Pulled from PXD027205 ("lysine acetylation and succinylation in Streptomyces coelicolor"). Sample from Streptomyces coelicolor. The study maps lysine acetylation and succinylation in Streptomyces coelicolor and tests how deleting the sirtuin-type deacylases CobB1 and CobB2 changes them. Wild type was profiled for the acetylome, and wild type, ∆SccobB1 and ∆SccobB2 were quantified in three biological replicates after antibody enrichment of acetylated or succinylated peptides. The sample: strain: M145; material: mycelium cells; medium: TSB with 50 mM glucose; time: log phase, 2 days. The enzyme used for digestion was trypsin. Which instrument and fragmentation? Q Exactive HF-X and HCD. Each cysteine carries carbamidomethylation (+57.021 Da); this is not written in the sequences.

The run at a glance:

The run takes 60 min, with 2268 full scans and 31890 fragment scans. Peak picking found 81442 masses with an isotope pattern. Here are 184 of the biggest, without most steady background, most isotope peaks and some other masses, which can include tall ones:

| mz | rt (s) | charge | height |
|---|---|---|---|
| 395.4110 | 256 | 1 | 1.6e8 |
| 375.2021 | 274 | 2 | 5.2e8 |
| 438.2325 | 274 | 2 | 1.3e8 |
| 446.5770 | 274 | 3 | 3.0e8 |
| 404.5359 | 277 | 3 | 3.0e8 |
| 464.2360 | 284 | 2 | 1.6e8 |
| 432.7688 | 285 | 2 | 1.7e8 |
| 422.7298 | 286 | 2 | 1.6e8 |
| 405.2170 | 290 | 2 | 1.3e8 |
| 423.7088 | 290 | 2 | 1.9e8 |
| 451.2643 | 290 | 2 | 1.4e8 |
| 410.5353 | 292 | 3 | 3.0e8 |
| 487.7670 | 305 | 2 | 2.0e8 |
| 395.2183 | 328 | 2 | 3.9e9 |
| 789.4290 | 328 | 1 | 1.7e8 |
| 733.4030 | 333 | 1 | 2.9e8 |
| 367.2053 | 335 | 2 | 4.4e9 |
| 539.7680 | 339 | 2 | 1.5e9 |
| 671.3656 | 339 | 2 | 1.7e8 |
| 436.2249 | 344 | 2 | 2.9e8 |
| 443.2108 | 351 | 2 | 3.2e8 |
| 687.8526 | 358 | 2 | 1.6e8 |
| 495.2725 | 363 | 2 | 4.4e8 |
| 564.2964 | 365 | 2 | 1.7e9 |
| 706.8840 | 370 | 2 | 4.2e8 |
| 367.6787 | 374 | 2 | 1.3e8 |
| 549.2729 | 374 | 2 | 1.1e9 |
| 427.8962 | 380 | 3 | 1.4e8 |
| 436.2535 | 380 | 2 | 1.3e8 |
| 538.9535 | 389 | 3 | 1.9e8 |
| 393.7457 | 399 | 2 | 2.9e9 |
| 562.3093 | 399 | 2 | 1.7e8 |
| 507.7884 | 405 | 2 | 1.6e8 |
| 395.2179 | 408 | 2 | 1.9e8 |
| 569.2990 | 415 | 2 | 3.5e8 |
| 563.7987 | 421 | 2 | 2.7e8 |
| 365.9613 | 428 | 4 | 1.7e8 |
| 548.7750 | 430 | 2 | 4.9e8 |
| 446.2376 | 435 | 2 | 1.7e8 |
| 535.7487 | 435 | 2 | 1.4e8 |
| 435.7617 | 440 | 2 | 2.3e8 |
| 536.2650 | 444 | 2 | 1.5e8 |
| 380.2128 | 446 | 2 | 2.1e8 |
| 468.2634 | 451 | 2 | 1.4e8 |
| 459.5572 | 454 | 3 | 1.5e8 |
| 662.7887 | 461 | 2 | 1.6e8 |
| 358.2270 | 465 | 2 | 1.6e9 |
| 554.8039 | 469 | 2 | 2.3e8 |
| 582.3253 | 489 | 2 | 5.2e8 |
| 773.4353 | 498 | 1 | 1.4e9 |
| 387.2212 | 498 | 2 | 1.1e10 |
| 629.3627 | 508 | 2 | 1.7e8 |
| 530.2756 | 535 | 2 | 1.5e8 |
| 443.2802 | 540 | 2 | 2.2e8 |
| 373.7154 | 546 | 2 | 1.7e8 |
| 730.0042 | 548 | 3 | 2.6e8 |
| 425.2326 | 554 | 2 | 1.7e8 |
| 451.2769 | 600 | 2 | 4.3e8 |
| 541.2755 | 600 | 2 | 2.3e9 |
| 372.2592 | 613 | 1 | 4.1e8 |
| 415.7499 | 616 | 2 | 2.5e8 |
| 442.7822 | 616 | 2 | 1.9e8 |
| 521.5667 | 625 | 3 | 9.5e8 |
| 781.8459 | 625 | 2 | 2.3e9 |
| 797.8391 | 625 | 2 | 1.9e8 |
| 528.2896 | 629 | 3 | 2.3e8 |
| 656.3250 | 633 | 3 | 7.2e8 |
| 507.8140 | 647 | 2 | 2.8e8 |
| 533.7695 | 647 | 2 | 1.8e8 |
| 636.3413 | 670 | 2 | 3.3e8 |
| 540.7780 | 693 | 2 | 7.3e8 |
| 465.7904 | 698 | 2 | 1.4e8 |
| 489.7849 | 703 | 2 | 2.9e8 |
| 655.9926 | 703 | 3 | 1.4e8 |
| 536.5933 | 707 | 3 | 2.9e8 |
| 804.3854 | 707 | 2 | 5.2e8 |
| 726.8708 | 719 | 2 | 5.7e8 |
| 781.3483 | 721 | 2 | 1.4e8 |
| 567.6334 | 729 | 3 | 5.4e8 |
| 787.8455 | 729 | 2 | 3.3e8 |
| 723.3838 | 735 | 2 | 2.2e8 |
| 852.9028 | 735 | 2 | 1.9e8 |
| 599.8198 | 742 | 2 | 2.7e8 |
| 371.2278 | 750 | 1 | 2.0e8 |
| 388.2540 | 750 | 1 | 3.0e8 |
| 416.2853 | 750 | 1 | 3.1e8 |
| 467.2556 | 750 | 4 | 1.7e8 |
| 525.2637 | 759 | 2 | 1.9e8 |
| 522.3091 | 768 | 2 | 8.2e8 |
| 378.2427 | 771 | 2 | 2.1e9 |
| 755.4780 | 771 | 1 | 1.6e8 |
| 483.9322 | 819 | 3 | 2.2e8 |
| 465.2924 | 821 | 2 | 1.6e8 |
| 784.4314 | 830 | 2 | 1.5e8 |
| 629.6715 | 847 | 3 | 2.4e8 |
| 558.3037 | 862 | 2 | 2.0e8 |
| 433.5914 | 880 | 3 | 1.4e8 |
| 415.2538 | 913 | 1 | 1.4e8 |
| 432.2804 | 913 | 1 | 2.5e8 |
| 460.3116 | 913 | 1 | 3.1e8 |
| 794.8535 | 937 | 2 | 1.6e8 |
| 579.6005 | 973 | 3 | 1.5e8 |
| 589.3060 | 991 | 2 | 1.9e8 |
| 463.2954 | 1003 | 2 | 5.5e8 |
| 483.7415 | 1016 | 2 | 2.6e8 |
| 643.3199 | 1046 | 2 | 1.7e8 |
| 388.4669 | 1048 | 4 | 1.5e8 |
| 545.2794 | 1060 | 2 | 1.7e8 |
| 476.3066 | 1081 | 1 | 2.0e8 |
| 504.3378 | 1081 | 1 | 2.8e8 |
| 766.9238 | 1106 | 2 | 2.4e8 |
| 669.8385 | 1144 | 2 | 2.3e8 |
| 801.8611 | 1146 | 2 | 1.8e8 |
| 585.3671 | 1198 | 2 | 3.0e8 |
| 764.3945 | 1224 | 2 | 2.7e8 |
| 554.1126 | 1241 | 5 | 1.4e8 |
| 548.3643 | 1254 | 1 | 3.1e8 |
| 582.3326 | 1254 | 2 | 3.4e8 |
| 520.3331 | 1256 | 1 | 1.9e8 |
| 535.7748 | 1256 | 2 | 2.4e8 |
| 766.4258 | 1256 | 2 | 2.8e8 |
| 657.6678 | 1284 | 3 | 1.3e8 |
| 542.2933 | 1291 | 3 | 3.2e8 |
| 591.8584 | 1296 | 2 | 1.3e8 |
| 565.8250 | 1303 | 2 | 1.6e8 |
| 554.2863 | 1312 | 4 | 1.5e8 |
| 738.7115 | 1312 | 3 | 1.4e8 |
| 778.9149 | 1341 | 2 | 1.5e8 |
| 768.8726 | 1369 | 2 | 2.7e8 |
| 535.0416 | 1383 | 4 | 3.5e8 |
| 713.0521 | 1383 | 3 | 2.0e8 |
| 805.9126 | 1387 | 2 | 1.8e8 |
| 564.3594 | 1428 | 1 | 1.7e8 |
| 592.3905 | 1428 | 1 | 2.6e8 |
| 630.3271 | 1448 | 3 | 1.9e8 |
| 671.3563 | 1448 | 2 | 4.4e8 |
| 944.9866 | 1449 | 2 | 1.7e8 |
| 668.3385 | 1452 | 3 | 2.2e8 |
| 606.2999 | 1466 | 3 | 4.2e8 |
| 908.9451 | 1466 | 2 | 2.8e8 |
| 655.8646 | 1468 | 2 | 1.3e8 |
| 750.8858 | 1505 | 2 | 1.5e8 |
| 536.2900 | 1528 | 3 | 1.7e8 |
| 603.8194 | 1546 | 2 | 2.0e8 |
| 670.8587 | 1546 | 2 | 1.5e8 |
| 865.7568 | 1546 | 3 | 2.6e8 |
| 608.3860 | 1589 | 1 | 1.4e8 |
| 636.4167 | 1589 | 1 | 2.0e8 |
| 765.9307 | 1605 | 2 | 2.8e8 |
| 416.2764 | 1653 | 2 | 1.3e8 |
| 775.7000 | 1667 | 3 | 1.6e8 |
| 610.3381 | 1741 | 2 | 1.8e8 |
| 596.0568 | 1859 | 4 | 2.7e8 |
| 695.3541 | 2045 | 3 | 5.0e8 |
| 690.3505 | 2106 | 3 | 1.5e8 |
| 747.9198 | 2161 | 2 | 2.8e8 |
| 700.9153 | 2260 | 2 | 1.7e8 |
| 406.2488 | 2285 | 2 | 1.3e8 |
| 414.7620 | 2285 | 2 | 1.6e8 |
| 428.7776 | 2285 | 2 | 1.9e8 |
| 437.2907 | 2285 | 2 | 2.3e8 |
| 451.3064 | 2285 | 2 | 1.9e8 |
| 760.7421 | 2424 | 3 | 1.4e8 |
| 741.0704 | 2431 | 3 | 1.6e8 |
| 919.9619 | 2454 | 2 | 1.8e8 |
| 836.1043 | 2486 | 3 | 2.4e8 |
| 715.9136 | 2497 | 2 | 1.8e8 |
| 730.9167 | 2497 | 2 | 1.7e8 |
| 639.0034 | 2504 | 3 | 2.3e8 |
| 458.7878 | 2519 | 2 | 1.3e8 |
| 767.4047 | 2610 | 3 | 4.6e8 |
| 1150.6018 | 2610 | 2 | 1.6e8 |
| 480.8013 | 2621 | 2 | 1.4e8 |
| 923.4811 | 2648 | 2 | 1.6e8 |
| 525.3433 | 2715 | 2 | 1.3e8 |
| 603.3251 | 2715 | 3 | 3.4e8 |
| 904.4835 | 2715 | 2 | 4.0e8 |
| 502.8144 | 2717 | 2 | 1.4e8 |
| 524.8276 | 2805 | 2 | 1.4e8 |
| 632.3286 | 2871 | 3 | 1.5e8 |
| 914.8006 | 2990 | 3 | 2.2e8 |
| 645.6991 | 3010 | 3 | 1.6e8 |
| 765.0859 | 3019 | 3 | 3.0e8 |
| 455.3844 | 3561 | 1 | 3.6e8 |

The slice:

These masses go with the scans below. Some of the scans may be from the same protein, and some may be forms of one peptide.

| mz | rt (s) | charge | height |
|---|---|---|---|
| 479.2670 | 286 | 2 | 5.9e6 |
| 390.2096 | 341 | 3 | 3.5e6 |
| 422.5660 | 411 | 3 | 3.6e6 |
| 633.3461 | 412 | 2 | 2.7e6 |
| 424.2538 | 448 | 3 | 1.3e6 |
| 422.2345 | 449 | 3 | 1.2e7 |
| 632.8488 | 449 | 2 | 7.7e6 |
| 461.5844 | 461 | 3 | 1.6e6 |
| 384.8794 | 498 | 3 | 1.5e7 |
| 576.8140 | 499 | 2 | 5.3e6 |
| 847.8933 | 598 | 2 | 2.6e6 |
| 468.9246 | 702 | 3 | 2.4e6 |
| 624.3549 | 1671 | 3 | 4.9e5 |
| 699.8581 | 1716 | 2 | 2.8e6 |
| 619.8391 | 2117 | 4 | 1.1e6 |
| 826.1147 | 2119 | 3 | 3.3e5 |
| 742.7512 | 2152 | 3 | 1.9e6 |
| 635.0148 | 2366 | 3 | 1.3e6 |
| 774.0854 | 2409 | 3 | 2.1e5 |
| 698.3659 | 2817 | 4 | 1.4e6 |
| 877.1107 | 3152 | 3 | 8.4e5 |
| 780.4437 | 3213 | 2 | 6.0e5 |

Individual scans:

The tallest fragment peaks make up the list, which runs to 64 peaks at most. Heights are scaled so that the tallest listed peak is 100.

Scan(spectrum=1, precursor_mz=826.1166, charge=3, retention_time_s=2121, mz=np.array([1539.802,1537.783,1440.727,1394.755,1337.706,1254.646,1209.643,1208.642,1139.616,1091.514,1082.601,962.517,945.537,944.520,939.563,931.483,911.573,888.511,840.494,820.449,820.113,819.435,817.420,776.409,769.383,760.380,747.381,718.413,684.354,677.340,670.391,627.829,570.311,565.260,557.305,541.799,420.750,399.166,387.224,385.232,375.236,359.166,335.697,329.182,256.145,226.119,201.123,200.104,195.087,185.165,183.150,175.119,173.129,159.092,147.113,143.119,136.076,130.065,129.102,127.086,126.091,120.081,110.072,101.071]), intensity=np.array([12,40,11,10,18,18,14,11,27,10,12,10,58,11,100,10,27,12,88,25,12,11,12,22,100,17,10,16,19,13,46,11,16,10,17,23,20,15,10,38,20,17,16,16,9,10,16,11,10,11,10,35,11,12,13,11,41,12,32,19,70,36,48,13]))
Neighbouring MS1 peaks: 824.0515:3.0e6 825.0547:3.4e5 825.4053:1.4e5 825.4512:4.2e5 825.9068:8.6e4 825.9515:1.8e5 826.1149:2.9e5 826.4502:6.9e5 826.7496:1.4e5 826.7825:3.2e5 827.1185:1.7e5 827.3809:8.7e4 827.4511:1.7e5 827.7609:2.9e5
Ion assignments: {"immonium H": 110.072, "immonium K(ac)-NH3": 126.091, "immonium K(ac)": 143.119, "immonium W": 159.092, "int. SL-CO": 173.129, "y1": 175.119, "int. GH": 195.087, "int. SL": 201.123, "int. GK[Acetyl]T": 329.182, "b6 2+": 335.697, "b3": 359.166, "y3": 375.236, "b7 2+": 385.232, "int. PWD": 399.166, "b8 2+": 420.750, "y9 2+": 541.799, "b5": 557.305, "y10 2+": 570.311, "y11 2+": 627.829, "b6": 670.391, "y6": 718.413, "y13-H2O 2+": 760.380, "y13 2+": 769.383, "parent-H2O 3+": 820.113, "parent-NH3 3+": 820.449, "b8": 840.494, "y7": 888.511, "a9": 911.573, "b9": 939.563, "y8": 945.537, "y9": 1082.601, "y10": 1139.616, "y11": 1254.646, "b12": 1337.706, "b13": 1394.755, "y12": 1440.727, "y13": 1537.783}
Best match: RSDVVIVAVPWDGHGK[Acetyl]TLESLR (high)
From: Oxidoreductase (SCO2262, Q9RKR6)

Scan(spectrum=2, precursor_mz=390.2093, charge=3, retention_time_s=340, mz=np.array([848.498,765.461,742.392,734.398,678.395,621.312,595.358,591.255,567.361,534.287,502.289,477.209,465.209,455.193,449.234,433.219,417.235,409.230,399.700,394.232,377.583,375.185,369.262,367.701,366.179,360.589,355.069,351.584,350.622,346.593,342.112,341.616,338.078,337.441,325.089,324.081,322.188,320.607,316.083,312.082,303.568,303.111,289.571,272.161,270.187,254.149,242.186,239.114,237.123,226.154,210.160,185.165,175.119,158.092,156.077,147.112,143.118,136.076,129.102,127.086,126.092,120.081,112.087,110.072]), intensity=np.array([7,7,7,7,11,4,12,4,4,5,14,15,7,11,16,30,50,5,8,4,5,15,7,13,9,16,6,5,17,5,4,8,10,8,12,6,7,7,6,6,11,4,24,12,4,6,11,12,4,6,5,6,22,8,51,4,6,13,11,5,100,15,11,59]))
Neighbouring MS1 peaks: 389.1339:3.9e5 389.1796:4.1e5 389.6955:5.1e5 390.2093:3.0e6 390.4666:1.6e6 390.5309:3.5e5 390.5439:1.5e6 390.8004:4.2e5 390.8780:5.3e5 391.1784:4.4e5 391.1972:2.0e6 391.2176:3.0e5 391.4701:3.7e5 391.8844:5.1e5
Ion assignments: {"immonium H": 110.072, "immonium R-NH3": 112.087, "immonium K(ac)-NH3": 126.092, "immonium K(ac)": 143.118, "y1": 156.077, "y2-CH4SO": 239.114, "b2-H2O": 254.149, "b2": 272.161, "y2": 303.111, "y6-CH4SO 2+": 367.701, "int. VLR": 369.262, "y6 2+": 399.700, "y7-CH4SO 2+": 417.235, "y7 2+": 449.234, "y4-CH4SO": 465.209, "y8-CH4SO 2+": 502.289, "y8 2+": 534.287, "y5-CH4SO": 621.312, "y6-CH4SO": 734.398, "b7-H2O": 848.498}
Best match: TK[Acetyl]VLRPEM[Oxidation]H (high)
From: Small ribosomal subunit protein bS6 (rpsF, Q9X8U2)

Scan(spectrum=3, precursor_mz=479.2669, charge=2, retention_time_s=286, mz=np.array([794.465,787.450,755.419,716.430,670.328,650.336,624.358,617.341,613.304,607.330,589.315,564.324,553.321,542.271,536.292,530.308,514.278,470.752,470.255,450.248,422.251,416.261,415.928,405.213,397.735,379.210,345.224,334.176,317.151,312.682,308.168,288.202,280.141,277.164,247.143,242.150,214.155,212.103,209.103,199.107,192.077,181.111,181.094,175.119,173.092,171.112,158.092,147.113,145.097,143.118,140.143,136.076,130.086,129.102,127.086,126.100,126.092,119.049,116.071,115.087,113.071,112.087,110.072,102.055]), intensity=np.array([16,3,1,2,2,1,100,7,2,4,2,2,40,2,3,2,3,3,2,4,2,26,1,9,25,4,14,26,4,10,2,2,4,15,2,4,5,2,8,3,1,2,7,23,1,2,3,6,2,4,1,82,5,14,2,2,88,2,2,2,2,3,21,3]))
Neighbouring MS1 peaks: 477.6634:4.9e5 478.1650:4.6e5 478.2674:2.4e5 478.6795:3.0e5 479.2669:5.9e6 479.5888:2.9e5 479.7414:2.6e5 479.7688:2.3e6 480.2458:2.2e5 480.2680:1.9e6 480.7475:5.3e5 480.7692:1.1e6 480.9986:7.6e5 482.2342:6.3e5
Ion assignments: {"immonium H": 110.072, "immonium R-NH3": 112.087, "immonium K(ac)-NH3": 126.092, "immonium Y": 136.076, "immonium K(ac)": 143.118, "y1-NH3": 158.092, "int. GL": 171.112, "y1": 175.119, "int. AH": 209.103, "int. K[Acetyl]A-CO": 214.155, "int. K[Acetyl]A": 242.150, "y5 2+": 277.164, "int. AHA": 280.141, "y2": 288.202, "y6 2+": 312.682, "b2-NH3": 317.151, "b2": 334.176, "y3": 345.224, "int. K[Acetyl]AH": 379.210, "y7 2+": 397.735, "b3": 405.213, "y4": 416.261, "int. K[Acetyl]AHA": 450.248, "parent-NH3 2+": 470.752, "a4": 514.278, "y5-NH3": 536.292, "b4": 542.271, "y5": 553.321, "y6-NH3": 607.330, "b5": 613.304, "y6": 624.358, "b6": 670.328, "y7": 794.465}
Best match: YK[Acetyl]AHAGLR (high)
From: Oxidoreductase (SCO2262, Q9RKR6)

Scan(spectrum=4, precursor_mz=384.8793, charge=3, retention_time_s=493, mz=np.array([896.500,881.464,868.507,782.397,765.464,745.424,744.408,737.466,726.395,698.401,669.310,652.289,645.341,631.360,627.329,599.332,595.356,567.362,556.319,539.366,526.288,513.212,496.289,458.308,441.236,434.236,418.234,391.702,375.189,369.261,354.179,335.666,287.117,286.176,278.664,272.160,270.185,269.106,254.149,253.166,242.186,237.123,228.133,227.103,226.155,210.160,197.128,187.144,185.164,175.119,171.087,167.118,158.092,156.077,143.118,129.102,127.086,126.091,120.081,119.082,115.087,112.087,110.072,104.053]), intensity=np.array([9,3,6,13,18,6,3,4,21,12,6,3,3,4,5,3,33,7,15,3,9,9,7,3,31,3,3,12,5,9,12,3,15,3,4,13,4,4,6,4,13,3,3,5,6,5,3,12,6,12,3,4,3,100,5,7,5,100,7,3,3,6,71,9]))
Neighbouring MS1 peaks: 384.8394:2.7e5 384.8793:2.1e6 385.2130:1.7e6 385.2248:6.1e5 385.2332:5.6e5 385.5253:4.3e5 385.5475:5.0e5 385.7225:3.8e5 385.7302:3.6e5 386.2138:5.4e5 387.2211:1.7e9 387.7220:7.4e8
Relative to scan 2, the neutral mass is about 15.99 Da lighter. The peaks in common include that scan's b2 and y1. Moved by the same mass, divided by the ion's charge: scan 2's y2 to 287.117, y6 2+ to 391.702, y7 2+ to 441.236, y8 2+ to 526.288.
Ion assignments: {"immonium M": 104.053, "immonium H": 110.072, "immonium R-NH3": 112.087, "immonium K(ac)-NH3": 126.091, "immonium K(ac)": 143.118, "y1": 156.077, "int. PE": 227.103, "b2-H2O": 254.149, "y2-H2O": 269.106, "b2": 272.160, "y2": 287.117, "int. VLR": 369.261, "y6 2+": 391.702, "y7 2+": 441.236, "int. LRPE": 496.289, "y4": 513.212, "y8 2+": 526.288, "int. K[Acetyl]VLR": 539.366, "y5-NH3": 652.289, "y5": 669.310, "b6": 737.466, "y6": 782.397, "y7": 881.464}
Best match: TK[Acetyl]VLRPEMH (high)
From: Small ribosomal subunit protein bS6 (rpsF, Q9X8U2)

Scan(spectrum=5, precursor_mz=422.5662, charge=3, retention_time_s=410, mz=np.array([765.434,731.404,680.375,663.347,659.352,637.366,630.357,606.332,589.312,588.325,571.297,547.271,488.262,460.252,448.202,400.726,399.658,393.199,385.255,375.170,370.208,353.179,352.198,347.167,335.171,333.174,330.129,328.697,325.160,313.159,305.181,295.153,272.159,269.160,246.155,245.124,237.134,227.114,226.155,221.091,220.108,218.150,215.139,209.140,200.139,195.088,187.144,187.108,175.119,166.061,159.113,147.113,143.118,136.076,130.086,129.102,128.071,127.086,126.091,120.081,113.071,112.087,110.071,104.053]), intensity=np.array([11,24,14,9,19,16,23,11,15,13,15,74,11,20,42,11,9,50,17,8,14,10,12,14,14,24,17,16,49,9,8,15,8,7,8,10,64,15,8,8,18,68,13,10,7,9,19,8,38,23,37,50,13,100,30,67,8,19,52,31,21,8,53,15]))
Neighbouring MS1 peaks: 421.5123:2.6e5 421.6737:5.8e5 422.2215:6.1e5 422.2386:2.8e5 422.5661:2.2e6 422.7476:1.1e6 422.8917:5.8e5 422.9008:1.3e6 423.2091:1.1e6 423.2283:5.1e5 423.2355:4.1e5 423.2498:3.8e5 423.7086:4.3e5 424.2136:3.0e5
Ion assignments: {"immonium H": 110.071, "immonium K(ac)-NH3": 126.091, "y1-H2O": 129.102, "y1-NH3": 130.086, "immonium K(ac)": 143.118, "y1": 147.113, "y2-H2O": 200.139, "a2": 209.140, "y2": 218.150, "b2": 237.134, "int. VDD": 330.129, "y3": 333.174, "y4": 448.202, "y5": 547.271}
Best match: VHPK[Acetyl]TIVDDAK via the M+1 peak (fairly high)
From: Membrane protein (SCO2900, Q9KZQ3)

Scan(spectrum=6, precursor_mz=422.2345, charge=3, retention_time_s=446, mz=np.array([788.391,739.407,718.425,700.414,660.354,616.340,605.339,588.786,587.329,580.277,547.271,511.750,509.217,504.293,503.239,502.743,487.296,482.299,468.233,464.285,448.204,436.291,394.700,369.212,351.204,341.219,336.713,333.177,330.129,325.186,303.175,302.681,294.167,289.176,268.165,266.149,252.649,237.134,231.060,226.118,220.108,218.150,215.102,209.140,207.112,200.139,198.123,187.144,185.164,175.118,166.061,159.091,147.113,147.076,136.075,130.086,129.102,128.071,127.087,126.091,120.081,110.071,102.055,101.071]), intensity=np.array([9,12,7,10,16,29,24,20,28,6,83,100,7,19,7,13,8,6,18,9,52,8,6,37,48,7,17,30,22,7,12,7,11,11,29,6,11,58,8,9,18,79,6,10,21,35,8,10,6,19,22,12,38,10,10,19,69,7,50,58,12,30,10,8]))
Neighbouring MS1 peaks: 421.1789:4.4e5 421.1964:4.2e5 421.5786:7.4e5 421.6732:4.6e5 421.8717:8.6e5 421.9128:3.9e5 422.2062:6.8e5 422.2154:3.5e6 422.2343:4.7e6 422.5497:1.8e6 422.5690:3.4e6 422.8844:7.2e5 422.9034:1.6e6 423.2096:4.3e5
Ion assignments: {"immonium H": 110.071, "immonium K(ac)-NH3": 126.091, "y1-H2O": 129.102, "y1-NH3": 130.086, "y1": 147.113, "y2-H2O": 200.139, "a2": 209.140, "int. VD": 215.102, "y2": 218.150, "int. DD": 231.060, "b2": 237.134, "b4 2+": 252.649, "int. PK[Acetyl]": 268.165, "b5-H2O 2+": 294.167, "b5 2+": 303.175, "int. VDD": 330.129, "y3": 333.177, "b6-NH3 2+": 351.204, "int. PK[Acetyl]T": 369.212, "y4": 448.204, "int. PK[Acetyl]TI": 482.299, "b4": 504.293, "y5": 547.271, "b5-H2O": 587.329, "b5": 605.339, "y6": 660.354, "b6-H2O": 700.414, "b6": 718.425}
Best match: VHPK[Acetyl]TIVDDAK (high)
From: Membrane protein (SCO2900, Q9KZQ3)

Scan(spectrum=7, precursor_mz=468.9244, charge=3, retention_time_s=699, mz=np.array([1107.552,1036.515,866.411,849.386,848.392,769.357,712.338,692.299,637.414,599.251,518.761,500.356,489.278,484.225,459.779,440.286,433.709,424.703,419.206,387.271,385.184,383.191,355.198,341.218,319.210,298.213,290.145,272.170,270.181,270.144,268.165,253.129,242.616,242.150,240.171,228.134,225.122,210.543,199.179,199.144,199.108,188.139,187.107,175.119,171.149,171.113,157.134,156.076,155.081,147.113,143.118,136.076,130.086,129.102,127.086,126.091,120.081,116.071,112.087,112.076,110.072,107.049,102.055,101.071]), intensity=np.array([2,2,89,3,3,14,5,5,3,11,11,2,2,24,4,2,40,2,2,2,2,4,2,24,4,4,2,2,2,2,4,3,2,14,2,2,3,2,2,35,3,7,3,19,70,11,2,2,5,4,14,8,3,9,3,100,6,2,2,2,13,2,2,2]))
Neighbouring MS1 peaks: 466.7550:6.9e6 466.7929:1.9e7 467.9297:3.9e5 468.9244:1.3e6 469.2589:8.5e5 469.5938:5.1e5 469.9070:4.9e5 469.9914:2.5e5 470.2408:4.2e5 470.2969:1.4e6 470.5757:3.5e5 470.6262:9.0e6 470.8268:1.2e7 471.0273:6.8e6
Ion assignments: {"immonium H": 110.072, "immonium R-NH3": 112.087, "immonium K(ac)-NH3": 126.091, "int. PG-CO": 127.086, "immonium K(ac)": 143.118, "int. PG": 155.081, "int. VA": 171.113, "a2": 171.149, "y1": 175.119, "b2": 199.144, "int. K[Acetyl]P-CO": 240.171, "int. AK[Acetyl]": 242.150, "y4 2+": 242.616, "int. K[Acetyl]P": 268.165, "b5 2+": 270.181, "y2": 290.145, "b3": 298.213, "int. VAK[Acetyl]": 341.218, "int. PGLD": 383.191, "y7 2+": 385.184, "y8-H2O 2+": 424.703, "y8 2+": 433.709, "int. VVAK[Acetyl]": 440.286, "y4": 484.225, "y9 2+": 518.761, "y5": 599.251, "y6": 712.338, "y7": 769.357, "y8-H2O": 848.392, "y8-NH3": 849.386, "y8": 866.411, "y9": 1036.515, "y10": 1107.552}
Best match: VVVAK[Acetyl]PGLDGHDR (high)
From: Probable isobutyryl-CoA mutase, small subunit (SCO6833, Q9L1X6)

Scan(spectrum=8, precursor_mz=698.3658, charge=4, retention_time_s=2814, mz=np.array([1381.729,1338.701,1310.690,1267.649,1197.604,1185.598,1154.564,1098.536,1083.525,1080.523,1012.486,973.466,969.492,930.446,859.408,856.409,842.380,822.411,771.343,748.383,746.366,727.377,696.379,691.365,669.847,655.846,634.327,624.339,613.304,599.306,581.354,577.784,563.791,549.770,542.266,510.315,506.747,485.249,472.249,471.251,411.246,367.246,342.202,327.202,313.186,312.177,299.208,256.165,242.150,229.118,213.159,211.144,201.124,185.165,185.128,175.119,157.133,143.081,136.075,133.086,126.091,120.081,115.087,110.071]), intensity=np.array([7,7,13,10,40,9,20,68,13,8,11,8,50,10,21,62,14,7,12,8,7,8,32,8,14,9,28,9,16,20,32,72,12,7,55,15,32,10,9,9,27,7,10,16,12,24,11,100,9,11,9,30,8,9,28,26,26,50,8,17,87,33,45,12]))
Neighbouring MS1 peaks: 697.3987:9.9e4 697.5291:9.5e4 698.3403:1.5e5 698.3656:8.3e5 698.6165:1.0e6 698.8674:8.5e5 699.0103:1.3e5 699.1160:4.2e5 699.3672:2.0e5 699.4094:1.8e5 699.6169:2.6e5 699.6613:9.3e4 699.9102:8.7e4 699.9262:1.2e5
Ion assignments: {"immonium H": 110.071, "a2": 115.087, "immonium K(ac)-NH3": 126.091, "b2": 143.081, "int. AL-CO": 157.133, "y1": 175.119, "int. AL": 185.128, "int. LV-CO": 185.165, "int. VE-CO": 201.124, "int. PL": 211.144, "int. LV": 213.159, "int. VE": 229.118, "int. AK[Acetyl]": 242.150, "b3": 256.165, "a4": 299.208, "y2": 312.177, "int. AK[Acetyl]A": 313.186, "b4": 327.202, "int. LVE": 342.202, "int. PLR": 367.246, "y3": 411.246, "y8 2+": 485.249, "y4": 510.315, "y9 2+": 549.770, "y5": 581.354, "y10 2+": 599.306, "y11 2+": 655.846, "b12 2+": 669.847, "y12 2+": 691.365, "y6": 696.379, "int. PLRECD": 771.343, "y7": 856.409, "y8": 969.492, "b10-NH3": 1080.523, "y9": 1098.536, "y10": 1197.604, "y11": 1310.690, "y12": 1381.729}
Best match: AALAPLRECDAK[Acetyl]AALVELCDAVVHR (high)
From: Polyprenyl diphosphate synthase (SCO4583, Q9F2X8)

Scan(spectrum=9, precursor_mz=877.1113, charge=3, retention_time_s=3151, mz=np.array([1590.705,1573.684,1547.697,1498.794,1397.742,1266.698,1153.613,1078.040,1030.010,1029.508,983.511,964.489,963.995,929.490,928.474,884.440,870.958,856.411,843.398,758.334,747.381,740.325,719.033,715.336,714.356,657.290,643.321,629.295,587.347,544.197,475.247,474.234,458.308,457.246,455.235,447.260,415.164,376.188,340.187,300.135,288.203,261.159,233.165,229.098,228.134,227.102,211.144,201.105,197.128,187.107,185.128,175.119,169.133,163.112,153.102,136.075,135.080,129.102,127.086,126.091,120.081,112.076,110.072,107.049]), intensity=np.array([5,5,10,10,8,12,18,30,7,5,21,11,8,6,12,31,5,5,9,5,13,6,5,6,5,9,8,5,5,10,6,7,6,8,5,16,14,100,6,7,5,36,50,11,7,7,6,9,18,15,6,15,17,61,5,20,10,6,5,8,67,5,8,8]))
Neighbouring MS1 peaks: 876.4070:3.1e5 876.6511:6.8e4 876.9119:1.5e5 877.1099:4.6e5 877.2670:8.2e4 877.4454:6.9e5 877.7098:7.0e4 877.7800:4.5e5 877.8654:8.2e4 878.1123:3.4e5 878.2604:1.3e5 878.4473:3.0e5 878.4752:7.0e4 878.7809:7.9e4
Ion assignments: {"immonium H": 110.072, "immonium F": 120.081, "immonium K(ac)-NH3": 126.091, "int. VP-CO": 169.133, "y1": 175.119, "int. VP": 197.128, "int. PM-CO": 201.105, "int. PM": 229.098, "a2": 233.165, "b2": 261.159, "y2": 288.203, "int. PMA": 300.135, "b3": 376.188, "int. PMAD": 415.164, "b4-H2O": 457.246, "y4": 458.308, "y5": 587.347, "int. PMADEL": 657.290, "y6": 747.381, "y14 2+": 870.958, "y7": 884.440, "y15 2+": 928.474, "y16 2+": 963.995, "y16 2+ M+1": 964.489, "y8": 983.511, "y17 2+": 1029.508, "y17 2+ M+1": 1030.010, "y18 2+": 1078.040, "y9": 1153.613, "y10": 1266.698, "y11": 1397.742, "y12": 1498.794}
Best match: FLDVPMADELTMLK[Acetyl]VHCEAVLR (high)
From: Dehydrogenase (SCO4764, O86803)

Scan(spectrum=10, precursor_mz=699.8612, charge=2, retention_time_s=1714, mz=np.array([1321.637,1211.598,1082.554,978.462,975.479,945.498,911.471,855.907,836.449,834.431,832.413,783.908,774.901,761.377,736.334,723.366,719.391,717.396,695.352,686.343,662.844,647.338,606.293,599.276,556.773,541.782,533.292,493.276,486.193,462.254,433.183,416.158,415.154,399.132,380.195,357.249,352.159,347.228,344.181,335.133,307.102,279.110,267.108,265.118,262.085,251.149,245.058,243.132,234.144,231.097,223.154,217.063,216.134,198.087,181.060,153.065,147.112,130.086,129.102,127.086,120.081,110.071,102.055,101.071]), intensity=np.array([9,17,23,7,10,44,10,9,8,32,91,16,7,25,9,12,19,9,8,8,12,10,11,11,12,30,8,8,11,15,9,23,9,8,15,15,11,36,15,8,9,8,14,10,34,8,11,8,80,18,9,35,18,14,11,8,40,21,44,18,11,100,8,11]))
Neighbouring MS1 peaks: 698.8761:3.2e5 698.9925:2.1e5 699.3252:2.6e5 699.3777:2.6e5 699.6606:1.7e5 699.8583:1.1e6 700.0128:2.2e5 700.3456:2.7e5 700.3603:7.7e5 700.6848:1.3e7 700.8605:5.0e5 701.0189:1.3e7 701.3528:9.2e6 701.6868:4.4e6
Ion assignments: none made
Best match: no reliable match

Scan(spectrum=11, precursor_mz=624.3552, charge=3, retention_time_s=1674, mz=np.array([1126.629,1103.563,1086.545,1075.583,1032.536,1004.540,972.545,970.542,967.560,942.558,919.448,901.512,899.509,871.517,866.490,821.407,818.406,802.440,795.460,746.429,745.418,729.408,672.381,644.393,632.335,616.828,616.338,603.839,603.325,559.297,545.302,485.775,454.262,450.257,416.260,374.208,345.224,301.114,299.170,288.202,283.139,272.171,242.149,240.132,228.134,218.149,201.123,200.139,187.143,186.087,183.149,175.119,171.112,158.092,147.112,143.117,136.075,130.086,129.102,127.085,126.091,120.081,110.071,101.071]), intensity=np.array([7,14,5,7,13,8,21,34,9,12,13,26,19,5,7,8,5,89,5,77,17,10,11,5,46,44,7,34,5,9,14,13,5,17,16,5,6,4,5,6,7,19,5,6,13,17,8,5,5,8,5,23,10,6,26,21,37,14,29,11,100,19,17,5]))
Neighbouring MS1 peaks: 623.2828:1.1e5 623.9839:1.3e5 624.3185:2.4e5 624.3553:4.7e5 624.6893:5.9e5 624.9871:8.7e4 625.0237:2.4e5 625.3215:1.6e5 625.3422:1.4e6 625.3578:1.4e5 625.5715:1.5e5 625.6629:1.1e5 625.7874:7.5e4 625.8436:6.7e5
Ion assignments: {"immonium K(ac)-NH3": 126.091, "immonium Y": 136.075, "immonium K(ac)": 143.117, "y1-NH3": 158.092, "y1": 175.119, "int. AVG": 228.134, "int. AIG": 242.149, "int. GK[Acetyl]A": 299.170, "y3": 345.224, "y4": 416.260, "b8 2+": 450.257, "b9 2+": 485.775, "y5": 545.302, "b5": 559.297, "y6": 632.335, "b6": 672.381, "b7": 729.408, "y7": 745.418, "y8": 802.440, "a8": 871.517, "b8": 899.509, "y9": 901.512, "b9": 970.542, "y10": 972.545, "b11": 1126.629}
Best match: RPYAAIGK[Acetyl]AVGLSEAAVR (high)
From: Transcriptional regulatory protein (SCO5656, O86743)

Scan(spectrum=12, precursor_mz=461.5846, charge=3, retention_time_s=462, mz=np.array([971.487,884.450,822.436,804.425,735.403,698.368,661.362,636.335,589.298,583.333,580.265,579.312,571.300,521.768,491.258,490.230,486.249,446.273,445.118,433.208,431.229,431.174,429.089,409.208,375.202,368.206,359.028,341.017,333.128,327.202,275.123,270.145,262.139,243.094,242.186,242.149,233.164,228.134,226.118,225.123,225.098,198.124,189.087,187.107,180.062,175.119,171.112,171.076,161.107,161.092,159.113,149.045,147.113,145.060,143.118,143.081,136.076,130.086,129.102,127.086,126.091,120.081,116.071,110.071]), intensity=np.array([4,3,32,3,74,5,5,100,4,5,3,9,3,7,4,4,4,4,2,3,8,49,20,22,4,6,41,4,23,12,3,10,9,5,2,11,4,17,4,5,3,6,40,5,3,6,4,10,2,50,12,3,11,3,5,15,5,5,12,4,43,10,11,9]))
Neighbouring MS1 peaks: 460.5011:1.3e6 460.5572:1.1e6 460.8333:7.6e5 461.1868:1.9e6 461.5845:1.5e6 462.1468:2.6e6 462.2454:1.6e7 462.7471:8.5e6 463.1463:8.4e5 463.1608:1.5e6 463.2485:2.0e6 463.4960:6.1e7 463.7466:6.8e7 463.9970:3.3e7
Ion assignments: {"immonium H": 110.071, "immonium K(ac)-NH3": 126.091, "immonium K(ac)": 143.118, "b3 2+": 171.112, "y1": 175.119, "b2-NH3": 225.123, "b2": 242.149, "y4": 446.273, "y9 2+": 486.249, "y10 2+": 521.768, "y11 2+": 571.300, "y5": 583.333, "y6": 698.368, "y8": 884.450, "y9": 971.487}
Best match: AK[Acetyl]VASSVDHTLGR (fairly high)
From: Membrane protein (SCO2900, Q9KZQ3)

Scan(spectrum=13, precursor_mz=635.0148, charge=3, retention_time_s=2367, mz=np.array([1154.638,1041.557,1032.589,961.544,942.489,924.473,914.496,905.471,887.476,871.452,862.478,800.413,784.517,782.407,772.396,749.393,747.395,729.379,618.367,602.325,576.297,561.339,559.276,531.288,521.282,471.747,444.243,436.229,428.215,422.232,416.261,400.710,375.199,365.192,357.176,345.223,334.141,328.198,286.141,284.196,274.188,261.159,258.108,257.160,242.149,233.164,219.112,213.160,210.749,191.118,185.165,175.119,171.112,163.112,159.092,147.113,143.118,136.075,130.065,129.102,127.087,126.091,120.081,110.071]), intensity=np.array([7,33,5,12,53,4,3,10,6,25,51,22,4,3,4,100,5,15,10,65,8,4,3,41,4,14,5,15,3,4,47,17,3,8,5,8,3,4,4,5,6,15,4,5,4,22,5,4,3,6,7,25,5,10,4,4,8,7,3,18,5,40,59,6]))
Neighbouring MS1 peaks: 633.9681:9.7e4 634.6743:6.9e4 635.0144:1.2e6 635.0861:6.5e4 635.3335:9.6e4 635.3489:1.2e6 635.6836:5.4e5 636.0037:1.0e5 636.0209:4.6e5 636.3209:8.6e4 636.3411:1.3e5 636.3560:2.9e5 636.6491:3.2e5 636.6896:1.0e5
Ion assignments: {"immonium F": 120.081, "immonium K(ac)-NH3": 126.091, "immonium K(ac)": 143.118, "int. AV": 171.112, "y1": 175.119, "int. VL-CO": 185.165, "int. FA-CO": 191.118, "int. VL": 213.160, "int. FA": 219.112, "int. LF-CO": 233.164, "int. K[Acetyl]A": 242.149, "y2-NH3": 257.160, "int. ADA": 258.108, "int. LF": 261.159, "y2": 274.188, "int. AVL": 284.196, "int. DK[Acetyl]": 286.141, "y3-NH3": 328.198, "int. FAD": 334.141, "y3": 345.223, "int. DK[Acetyl]A": 357.176, "b6 2+": 365.192, "y7 2+": 375.199, "b7 2+": 400.710, "y4": 416.261, "int. DK[Acetyl]AA": 428.215, "b8 2+": 436.229, "b4": 444.243, "b9 2+": 471.747, "b10 2+": 521.282, "y5": 531.288, "b5": 559.276, "y6": 602.325, "b6": 729.379, "y7": 749.393, "b7-H2O": 782.407, "b7": 800.413, "y8": 862.478, "b8": 871.452, "a9": 914.496, "b9-H2O": 924.473, "b9": 942.489, "y9": 961.544, "y10": 1032.589, "b10": 1041.557, "b11": 1154.638}
Best match: KDTVDK[Acetyl]AAAVLFADAAVR (high)
From: NAD(P)-binding domain-containing protein (SCO4633, Q9L0M7)

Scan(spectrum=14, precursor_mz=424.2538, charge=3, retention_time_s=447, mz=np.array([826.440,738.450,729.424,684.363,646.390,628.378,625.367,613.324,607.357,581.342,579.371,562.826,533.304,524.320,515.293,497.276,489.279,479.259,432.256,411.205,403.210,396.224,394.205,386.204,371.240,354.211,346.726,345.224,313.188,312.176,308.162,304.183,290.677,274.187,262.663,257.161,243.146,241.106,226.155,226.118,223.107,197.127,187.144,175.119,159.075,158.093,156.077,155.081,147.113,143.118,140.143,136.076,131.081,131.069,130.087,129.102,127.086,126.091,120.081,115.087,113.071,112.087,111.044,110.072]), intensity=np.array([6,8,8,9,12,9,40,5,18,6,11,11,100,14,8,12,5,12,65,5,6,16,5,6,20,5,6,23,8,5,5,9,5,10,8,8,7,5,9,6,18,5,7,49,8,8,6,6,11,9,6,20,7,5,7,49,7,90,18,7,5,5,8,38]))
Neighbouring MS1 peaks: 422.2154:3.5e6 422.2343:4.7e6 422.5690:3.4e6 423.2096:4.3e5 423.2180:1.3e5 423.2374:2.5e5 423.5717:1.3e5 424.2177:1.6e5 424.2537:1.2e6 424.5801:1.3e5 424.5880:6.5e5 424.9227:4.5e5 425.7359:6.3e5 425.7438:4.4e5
Ion assignments: {"immonium R-NH3": 112.087, "immonium K(ac)-NH3": 126.091, "int. PG-CO": 127.086, "int. SA-CO": 131.081, "immonium K(ac)": 143.118, "int. PG": 155.081, "y1-NH3": 158.093, "int. SA": 159.075, "y1": 175.119, "int. PGA": 226.118, "b2": 226.155, "y2-NH3": 257.161, "b5 2+": 262.663, "y2": 274.187, "b6-H2O 2+": 304.183, "b6 2+": 313.188, "y3": 345.224, "b4": 354.211, "int. PGAK[Acetyl]": 396.224, "y4": 432.256, "y5-H2O": 515.293, "b5": 524.320, "y5": 533.304, "y11-H2O 2+": 562.826, "b6-H2O": 607.357, "b6": 625.367, "y6-H2O": 628.378, "y6": 646.390, "y7-H2O": 729.424, "b7": 738.450}
Best match: KPGAK[Acetyl]TLTSAVR (high)
From: GTP cyclohydrolase 1 (folE, Q9X8I3)

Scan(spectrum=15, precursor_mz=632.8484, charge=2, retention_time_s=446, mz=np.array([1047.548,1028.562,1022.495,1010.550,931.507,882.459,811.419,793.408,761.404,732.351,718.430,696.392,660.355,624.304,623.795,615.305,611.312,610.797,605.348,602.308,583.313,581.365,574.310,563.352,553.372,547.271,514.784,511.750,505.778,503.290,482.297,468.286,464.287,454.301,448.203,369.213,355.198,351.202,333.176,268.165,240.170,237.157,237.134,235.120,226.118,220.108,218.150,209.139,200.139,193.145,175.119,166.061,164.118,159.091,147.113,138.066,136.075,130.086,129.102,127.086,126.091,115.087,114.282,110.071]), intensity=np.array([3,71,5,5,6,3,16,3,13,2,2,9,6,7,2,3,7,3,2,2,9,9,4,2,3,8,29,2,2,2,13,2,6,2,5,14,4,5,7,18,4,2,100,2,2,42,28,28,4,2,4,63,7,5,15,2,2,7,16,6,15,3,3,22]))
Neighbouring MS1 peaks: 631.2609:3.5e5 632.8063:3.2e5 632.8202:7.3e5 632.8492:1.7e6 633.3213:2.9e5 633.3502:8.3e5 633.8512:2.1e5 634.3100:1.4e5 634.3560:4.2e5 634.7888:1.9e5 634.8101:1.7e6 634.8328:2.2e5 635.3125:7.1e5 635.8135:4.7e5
The same neutral mass as scan 6, at another charge and at about the same time. Shared peaks include that scan's b2, b6, y1, y2, y3, y4, y5 and y6.
Ion assignments: {"immonium H": 110.071, "immonium K(ac)-NH3": 126.091, "y1-H2O": 129.102, "y1-NH3": 130.086, "y1": 147.113, "y2-H2O": 200.139, "a2": 209.139, "y2": 218.150, "int. HP": 235.120, "b2": 237.134, "int. PK[Acetyl]-CO": 240.170, "int. PK[Acetyl]": 268.165, "y3": 333.176, "b6-NH3 2+": 351.202, "int. PK[Acetyl]T": 369.213, "y4": 448.203, "int. PK[Acetyl]TI": 482.297, "y9-H2O 2+": 505.778, "y9 2+": 514.784, "y5": 547.271, "y10-H2O 2+": 574.310, "int. PK[Acetyl]TIV": 581.365, "y10 2+": 583.313, "y6": 660.355, "int. PK[Acetyl]TIVD": 696.392, "b6": 718.430, "y7": 761.404, "y8": 931.507, "y9-H2O": 1010.550, "y9": 1028.562, "b9": 1047.548}
Best match: VHPK[Acetyl]TIVDDAK (high)
From: Membrane protein (SCO2900, Q9KZQ3)

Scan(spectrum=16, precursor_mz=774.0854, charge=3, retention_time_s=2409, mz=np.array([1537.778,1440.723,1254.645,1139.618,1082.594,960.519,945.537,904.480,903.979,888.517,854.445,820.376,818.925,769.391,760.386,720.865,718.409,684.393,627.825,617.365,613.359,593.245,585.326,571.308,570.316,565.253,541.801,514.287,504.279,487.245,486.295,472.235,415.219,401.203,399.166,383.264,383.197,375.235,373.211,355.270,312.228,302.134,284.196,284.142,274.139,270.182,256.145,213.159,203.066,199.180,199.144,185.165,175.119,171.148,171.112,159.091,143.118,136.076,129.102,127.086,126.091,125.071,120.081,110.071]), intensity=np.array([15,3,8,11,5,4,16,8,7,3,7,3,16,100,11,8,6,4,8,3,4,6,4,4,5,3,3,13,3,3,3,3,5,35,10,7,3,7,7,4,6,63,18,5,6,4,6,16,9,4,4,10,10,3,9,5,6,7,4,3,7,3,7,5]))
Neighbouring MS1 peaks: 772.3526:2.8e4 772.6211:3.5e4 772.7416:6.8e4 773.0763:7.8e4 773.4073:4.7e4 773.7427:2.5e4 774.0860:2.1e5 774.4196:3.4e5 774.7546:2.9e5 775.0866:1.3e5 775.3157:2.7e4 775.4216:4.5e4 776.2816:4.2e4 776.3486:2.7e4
Against scan 1, this peptide measures about 156.09 Da lighter. Shared peaks include that scan's y9 2+, y10, y10 2+, y11, y11 2+, y12, y13 and y13 2+. Shifted by that mass: that scan's b3 to 203.066 (b2 here), b5 to 401.203 (b4 here), b6 to 514.287 (b5 here), b8 to 684.393 (b7 here).
Ion assignments: {"immonium H": 110.071, "immonium K(ac)-NH3": 126.091, "immonium K(ac)": 143.118, "immonium W": 159.091, "int. VA": 171.112, "int. VV-CO": 171.148, "y1": 175.119, "int. VI-CO": 185.165, "int. VV": 199.144, "b2": 203.066, "int. VI": 213.159, "int. VAV": 270.182, "a3": 274.139, "int. IVA": 284.196, "b3": 302.134, "int. VVI": 312.228, "a4": 373.211, "y3": 375.235, "b4-H2O": 383.197, "int. VIVA": 383.264, "int. PWD": 399.166, "b4": 401.203, "a5": 486.295, "y4": 504.279, "b5": 514.287, "y9 2+": 541.801, "y10 2+": 570.316, "int. PWDGH": 593.245, "b6": 613.359, "y5": 617.365, "y11 2+": 627.825, "b7": 684.393, "y6": 718.409, "y12 2+": 720.865, "y13-H2O 2+": 760.386, "y13 2+": 769.391, "y14 2+": 818.925, "y15 2+": 854.445, "y7": 888.517, "y16 2+": 903.979, "y16 2+ M+1": 904.480, "y8": 945.537, "y17 2+": 960.519, "y9": 1082.594, "y10": 1139.618, "y11": 1254.645, "y12": 1440.723, "y13": 1537.778}
Best match: SDVVIVAVPWDGHGK[Acetyl]TLESLR (high)
From: Oxidoreductase (SCO2262, Q9RKR6)

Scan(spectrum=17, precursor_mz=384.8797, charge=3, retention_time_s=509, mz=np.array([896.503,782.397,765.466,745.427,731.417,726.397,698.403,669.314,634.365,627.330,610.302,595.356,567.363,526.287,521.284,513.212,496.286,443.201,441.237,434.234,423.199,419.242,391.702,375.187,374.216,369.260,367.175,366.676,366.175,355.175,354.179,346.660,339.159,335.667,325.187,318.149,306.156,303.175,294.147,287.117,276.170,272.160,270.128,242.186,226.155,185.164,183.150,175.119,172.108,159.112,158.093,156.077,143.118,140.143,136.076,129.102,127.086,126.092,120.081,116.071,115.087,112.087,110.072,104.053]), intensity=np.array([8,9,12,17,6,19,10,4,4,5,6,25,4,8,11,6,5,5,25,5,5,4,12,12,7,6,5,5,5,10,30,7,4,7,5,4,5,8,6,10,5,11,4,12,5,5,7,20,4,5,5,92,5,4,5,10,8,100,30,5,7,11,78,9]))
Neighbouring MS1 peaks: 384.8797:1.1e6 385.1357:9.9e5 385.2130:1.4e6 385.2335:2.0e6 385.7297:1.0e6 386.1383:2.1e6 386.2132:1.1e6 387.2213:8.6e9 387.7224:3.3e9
Same precursor as scan 4 and at about the same time. The peaks in common include scan 4's y1, y2, y4, y5, y6, y6 2+, y7 2+ and y8 2+.
Ion assignments: {"immonium M": 104.053, "immonium H": 110.072, "immonium R-NH3": 112.087, "immonium K(ac)-NH3": 126.092, "immonium K(ac)": 143.118, "y1": 156.077, "b2": 272.160, "y2": 287.117, "int. VLR": 369.260, "y6 2+": 391.702, "y7 2+": 441.237, "int. LRPE": 496.286, "y4": 513.212, "y8 2+": 526.287, "y5": 669.314, "y6": 782.397}
Best match: TK[Acetyl]VLRPEMH (high)
From: Small ribosomal subunit protein bS6 (rpsF, Q9X8U2)

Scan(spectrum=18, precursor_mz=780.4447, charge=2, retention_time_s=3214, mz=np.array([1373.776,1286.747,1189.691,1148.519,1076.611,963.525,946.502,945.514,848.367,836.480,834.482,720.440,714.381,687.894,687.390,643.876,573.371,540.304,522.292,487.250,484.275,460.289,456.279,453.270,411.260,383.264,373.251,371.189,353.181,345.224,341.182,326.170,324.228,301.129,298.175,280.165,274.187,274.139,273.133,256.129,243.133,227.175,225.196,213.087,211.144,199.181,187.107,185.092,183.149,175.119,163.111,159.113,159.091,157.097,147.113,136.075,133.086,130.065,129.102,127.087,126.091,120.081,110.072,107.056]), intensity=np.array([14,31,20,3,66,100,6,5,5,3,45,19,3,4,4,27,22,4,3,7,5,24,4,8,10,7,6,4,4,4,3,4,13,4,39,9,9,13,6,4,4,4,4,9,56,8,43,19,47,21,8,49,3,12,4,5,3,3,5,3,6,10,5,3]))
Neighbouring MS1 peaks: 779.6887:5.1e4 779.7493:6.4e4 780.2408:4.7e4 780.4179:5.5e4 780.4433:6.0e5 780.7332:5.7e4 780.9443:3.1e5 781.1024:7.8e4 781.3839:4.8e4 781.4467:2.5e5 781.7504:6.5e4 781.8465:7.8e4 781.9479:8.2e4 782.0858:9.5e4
Ion assignments: {"immonium F": 120.081, "int. SP-CO": 157.097, "a2": 159.113, "y1": 175.119, "int. PL-CO": 183.149, "int. SP": 185.092, "b2": 187.107, "int. LI-CO": 199.181, "int. PL": 211.144, "int. LI": 227.175, "int. IE": 243.133, "b3-H2O": 256.129, "b3": 274.139, "y2": 274.187, "int. SPL-H2O": 280.165, "int. SPL": 298.175, "int. PLI": 324.228, "b4-H2O": 353.181, "b4": 371.189, "y3": 373.251, "int. SPLI": 411.260, "int. PLIE": 453.270, "a5": 456.279, "y4": 460.289, "b5": 484.275, "y5": 573.371, "y11 2+": 643.876, "y12 2+": 687.390, "y12 2+ M+1": 687.894, "int. PLIENF": 714.381, "y6": 720.440, "y7": 834.482, "y8-H2O": 945.514, "y8-NH3": 946.502, "y8": 963.525, "y9": 1076.611, "y10": 1189.691, "y11": 1286.747, "y12": 1373.776}
Best match: SVSPLIENFLSVVR (high)
From: Small ribosomal subunit protein bS6 (rpsF, Q9X8U2)

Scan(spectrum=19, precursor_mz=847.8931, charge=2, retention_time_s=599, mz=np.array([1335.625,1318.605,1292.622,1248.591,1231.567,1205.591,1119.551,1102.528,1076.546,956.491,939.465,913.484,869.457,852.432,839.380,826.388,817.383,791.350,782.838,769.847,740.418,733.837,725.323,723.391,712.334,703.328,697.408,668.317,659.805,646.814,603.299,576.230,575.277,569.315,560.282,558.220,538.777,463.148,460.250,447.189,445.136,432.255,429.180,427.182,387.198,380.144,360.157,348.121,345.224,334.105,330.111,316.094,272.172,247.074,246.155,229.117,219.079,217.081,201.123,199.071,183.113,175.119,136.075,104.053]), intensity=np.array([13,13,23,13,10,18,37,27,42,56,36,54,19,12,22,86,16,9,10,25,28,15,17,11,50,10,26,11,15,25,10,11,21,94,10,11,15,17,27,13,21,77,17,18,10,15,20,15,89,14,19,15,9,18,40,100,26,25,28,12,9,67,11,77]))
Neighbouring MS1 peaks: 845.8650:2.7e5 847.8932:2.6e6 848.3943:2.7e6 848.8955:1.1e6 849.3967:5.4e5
Ion assignments: none made
Best match: no reliable match

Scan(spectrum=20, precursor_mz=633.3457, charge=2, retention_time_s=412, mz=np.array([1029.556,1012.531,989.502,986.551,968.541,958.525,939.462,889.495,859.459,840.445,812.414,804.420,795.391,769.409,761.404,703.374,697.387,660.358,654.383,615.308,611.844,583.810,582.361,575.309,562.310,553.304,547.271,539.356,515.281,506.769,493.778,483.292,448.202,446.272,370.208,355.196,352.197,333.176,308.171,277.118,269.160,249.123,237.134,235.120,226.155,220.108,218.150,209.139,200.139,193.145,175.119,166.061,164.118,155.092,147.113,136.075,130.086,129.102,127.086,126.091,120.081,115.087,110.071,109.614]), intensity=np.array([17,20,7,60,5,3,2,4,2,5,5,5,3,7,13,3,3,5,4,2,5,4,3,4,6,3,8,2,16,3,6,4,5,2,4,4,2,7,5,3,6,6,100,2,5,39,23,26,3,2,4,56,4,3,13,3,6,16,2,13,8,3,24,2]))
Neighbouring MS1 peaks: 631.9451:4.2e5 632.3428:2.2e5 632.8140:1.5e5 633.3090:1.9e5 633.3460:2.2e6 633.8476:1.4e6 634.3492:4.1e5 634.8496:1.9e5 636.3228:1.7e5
Compared with scan 15, the neutral mass is about 0.99 Da heavier. The peaks in common include that scan's b2, y1, y2, y3, y4, y5, y6 and y7. Shifted by that mass, divided by the ion's charge: scan 15's y9 to 1029.556, y9 2+ to 515.281, y10 2+ to 583.810.
Ion assignments: {"immonium H": 110.071, "y1-H2O": 129.102, "y1-NH3": 130.086, "y1": 147.113, "y2-H2O": 200.139, "a2": 209.139, "y2": 218.150, "int. HP": 235.120, "b2": 237.134, "int. PK[Carbamyl]": 269.160, "y3": 333.176, "int. PK[Carbamyl]T-H2O": 352.197, "int. PK[Carbamyl]T": 370.208, "y4": 448.202, "int. PK[Carbamyl]TI": 483.292, "y9-NH3 2+": 506.769, "y9 2+": 515.281, "y5": 547.271, "int. PK[Carbamyl]TIV": 582.361, "y10 2+": 583.810, "y6": 660.358, "int. PK[Carbamyl]TIVD": 697.387, "y7": 761.404, "y9-NH3": 1012.531, "y9": 1029.556}
Best match: VHPK[Carbamyl]TIVDDAK (medium)
From: Membrane protein (SCO2900, Q9KZQ3), if the peptide is right

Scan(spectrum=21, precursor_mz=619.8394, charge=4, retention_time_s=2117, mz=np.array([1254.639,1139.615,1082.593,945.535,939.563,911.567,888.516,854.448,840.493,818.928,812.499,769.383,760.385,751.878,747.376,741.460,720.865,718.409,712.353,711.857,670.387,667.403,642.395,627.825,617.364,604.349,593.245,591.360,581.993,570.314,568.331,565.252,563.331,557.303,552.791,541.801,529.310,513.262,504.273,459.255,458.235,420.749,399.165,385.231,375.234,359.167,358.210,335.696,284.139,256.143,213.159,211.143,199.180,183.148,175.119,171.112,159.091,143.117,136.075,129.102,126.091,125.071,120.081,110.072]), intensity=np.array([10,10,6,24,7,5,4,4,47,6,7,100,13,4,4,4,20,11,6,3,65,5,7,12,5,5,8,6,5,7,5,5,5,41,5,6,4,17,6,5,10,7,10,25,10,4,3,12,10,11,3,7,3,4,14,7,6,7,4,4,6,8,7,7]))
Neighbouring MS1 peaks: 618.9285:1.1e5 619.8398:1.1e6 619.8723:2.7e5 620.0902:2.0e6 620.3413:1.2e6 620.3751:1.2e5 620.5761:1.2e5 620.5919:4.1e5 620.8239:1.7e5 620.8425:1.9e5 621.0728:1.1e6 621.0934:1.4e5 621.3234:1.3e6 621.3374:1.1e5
The same neutral mass as scan 1, at another charge and at about the same time. Recurring here: scan 1's y8, y9, y9 2+, y10, y10 2+, y11, y11 2+ and y13 2+.
Ion assignments: {"immonium H": 110.072, "immonium K(ac)-NH3": 126.091, "immonium K(ac)": 143.117, "immonium W": 159.091, "int. VA": 171.112, "y1": 175.119, "int. VI": 213.159, "int. PW-CO": 256.143, "int. PW": 284.139, "b6 2+": 335.696, "y3-NH3": 358.210, "b3": 359.167, "y3": 375.234, "b7 2+": 385.231, "int. PWD": 399.165, "b8 2+": 420.749, "b4": 458.235, "y4": 504.273, "y13 3+": 513.262, "a5": 529.310, "y9 2+": 541.801, "b5": 557.303, "y10 2+": 570.314, "int. PWDGH": 593.245, "y5": 617.364, "y11 2+": 627.825, "a6": 642.395, "b6": 670.387, "y12-H2O 2+": 711.857, "y12-NH3 2+": 712.353, "y6": 718.409, "y12 2+": 720.865, "y13-H2O 2+": 760.385, "y13 2+": 769.383, "a8": 812.499, "y14 2+": 818.928, "b8": 840.493, "y15 2+": 854.448, "y7": 888.516, "a9": 911.567, "b9": 939.563, "y8": 945.535, "y9": 1082.593, "y10": 1139.615, "y11": 1254.639}
Best match: RSDVVIVAVPWDGHGK[Acetyl]TLESLR (high)
From: Oxidoreductase (SCO2262, Q9RKR6)

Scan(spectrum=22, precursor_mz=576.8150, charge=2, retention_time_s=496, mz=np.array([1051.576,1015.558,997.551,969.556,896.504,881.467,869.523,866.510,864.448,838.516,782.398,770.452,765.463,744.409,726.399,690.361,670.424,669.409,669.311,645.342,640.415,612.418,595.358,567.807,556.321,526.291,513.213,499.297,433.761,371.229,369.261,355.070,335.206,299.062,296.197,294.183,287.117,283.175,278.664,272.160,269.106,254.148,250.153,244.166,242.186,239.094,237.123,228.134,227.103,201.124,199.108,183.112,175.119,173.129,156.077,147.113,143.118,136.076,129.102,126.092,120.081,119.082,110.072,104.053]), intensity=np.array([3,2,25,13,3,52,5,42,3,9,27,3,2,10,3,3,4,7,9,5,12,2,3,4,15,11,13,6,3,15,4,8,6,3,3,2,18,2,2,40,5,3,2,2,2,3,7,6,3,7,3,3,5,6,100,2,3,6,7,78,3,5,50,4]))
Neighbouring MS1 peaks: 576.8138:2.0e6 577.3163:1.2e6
The same neutral mass as scan 4, in a different charge state and at about the same time. Recurring here: scan 4's b2, y1, y2, y4, y5, y6, y7 and y8 2+.
Ion assignments: {"immonium M": 104.053, "immonium H": 110.072, "immonium K(ac)-NH3": 126.092, "immonium K(ac)": 143.118, "y1": 156.077, "int. PE-CO": 199.108, "int. PE": 227.103, "a2": 244.166, "b2-H2O": 254.148, "y2-H2O": 269.106, "b2": 272.160, "y2": 287.117, "int. VLR": 369.261, "b3": 371.229, "b7 2+": 433.761, "y4": 513.213, "y8 2+": 526.291, "parent-H2O 2+": 567.807, "a5": 612.418, "b5": 640.415, "y5": 669.311, "y6": 782.398, "a7": 838.516, "y7-NH3": 864.448, "b7": 866.510, "y7": 881.467, "a8": 969.556, "b8": 997.551, "y8": 1051.576}
Best match: TK[Acetyl]VLRPEMH (high)
From: Small ribosomal subunit protein bS6 (rpsF, Q9X8U2)

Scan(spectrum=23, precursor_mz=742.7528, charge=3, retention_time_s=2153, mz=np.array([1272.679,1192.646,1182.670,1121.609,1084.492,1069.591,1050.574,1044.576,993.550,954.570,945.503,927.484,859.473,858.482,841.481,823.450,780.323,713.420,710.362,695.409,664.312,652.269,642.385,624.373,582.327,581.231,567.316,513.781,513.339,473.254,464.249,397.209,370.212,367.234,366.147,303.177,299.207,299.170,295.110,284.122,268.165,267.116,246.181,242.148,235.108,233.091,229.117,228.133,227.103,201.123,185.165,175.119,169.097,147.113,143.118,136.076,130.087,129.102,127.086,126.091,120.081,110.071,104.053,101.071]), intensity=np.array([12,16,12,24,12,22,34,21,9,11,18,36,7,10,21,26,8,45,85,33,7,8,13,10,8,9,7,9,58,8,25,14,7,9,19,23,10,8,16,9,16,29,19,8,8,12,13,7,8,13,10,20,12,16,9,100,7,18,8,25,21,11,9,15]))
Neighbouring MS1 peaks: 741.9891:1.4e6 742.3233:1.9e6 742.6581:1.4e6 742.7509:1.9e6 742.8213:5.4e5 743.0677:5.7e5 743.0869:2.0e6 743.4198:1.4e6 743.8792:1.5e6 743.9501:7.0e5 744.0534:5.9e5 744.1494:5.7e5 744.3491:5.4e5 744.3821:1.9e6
Ion assignments: {"immonium Q": 101.071, "immonium K(ac)-NH3": 126.091, "y1-H2O": 129.102, "y1-NH3": 130.087, "immonium Y": 136.076, "a1": 143.118, "y1": 147.113, "int. PA": 169.097, "int. ID-CO": 201.123, "int. PE": 227.103, "int. ID": 229.117, "int. LQ": 242.148, "y2": 246.181, "int. PAV": 268.165, "int. PEG": 284.122, "b2": 299.207, "int. PAVV": 367.234, "int. PEGI": 397.209, "b8-H2O 2+": 464.249, "b8 2+": 473.254, "y5": 513.339, "b9-H2O 2+": 513.781, "b5": 582.327, "y6-H2O": 624.373, "y6": 642.385, "b6": 695.409, "y7": 713.420, "y8": 841.481, "b7": 858.482, "b8-H2O": 927.484, "b8": 945.503, "y9": 954.570, "b9": 1044.576, "y10": 1069.591, "y11": 1182.670, "b11": 1272.679}
Best match: K[Acetyl]KPEGIYSVIDLQAEPAVVK (medium) or KK[Acetyl]PEGIYSVIDLQAEPAVVK (very low)
The peaks do not settle the modification site.
From: Small ribosomal subunit protein bS6 (rpsF, Q9X8U2)

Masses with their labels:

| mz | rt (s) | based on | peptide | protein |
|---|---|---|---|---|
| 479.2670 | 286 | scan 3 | YK[Acetyl]AHAGLR | Oxidoreductase (Q9RKR6) |
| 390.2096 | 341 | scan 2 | TK[Acetyl]VLRPEM[Oxidation]H | rpsF |
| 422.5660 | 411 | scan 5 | VHPK[Acetyl]TIVDDAK via the M+1 peak | Membrane protein (Q9KZQ3) |
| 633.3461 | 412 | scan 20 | VHPK[Carbamyl]TIVDDAK (uncertain) | Membrane protein (Q9KZQ3), if the peptide is right |
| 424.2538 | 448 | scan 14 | KPGAK[Acetyl]TLTSAVR | folE |
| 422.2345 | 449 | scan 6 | VHPK[Acetyl]TIVDDAK | Membrane protein (Q9KZQ3) |
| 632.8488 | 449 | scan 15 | VHPK[Acetyl]TIVDDAK | Membrane protein (Q9KZQ3) |
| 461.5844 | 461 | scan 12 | AK[Acetyl]VASSVDHTLGR | Membrane protein (Q9KZQ3) |
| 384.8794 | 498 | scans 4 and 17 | TK[Acetyl]VLRPEMH | rpsF |
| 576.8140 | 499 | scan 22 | TK[Acetyl]VLRPEMH | rpsF |
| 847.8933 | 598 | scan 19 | unassigned | - |
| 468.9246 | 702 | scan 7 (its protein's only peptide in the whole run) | VVVAK[Acetyl]PGLDGHDR | Probable isobutyryl-CoA mutase, small subunit (Q9L1X6) (rests on one peptide) |
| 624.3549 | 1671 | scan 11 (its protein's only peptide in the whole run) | RPYAAIGK[Acetyl]AVGLSEAAVR | Transcriptional regulatory protein (O86743) (rests on one peptide) |
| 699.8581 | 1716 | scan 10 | unassigned | - |
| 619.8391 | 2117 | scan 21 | RSDVVIVAVPWDGHGK[Acetyl]TLESLR | Oxidoreductase (Q9RKR6) |
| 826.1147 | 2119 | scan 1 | RSDVVIVAVPWDGHGK[Acetyl]TLESLR | Oxidoreductase (Q9RKR6) |
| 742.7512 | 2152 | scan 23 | K[Acetyl]KPEGIYSVIDLQAEPAVVK (site uncertain) | rpsF |
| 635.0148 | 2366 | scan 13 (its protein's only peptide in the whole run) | KDTVDK[Acetyl]AAAVLFADAAVR | NAD(P)-binding domain-containing protein (Q9L0M7) (rests on one peptide) |
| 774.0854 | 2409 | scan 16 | SDVVIVAVPWDGHGK[Acetyl]TLESLR | Oxidoreductase (Q9RKR6) |
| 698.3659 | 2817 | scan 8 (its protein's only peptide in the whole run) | AALAPLRECDAK[Acetyl]AALVELCDAVVHR | Polyprenyl diphosphate synthase (Q9F2X8) (rests on one peptide) |
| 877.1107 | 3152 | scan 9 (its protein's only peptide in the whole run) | FLDVPMADELTMLK[Acetyl]VHCEAVLR | Dehydrogenase (O86803) (rests on one peptide) |
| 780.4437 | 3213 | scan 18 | SVSPLIENFLSVVR | rpsF |

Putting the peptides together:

- Scans 1, 3, 16 and 21: 3 peptides of Oxidoreductase (SCO2262, Q9RKR6). These scans cover residues 87-108 and 228-235 of its 239 residues.
- Scans 2, 4, 17, 18, 22 and 23: 3 peptides of Small ribosomal subunit protein bS6 (rpsF, Q9X8U2). These scans cover residues 18-31, 54-73 and 88-96 of its 96 residues.
- Scans 5, 6, 12 and 15: 2 peptides of Membrane protein (SCO2900, Q9KZQ3). These scans cover residues 35-58 of its 110 residues. Scan 20 may belong here too.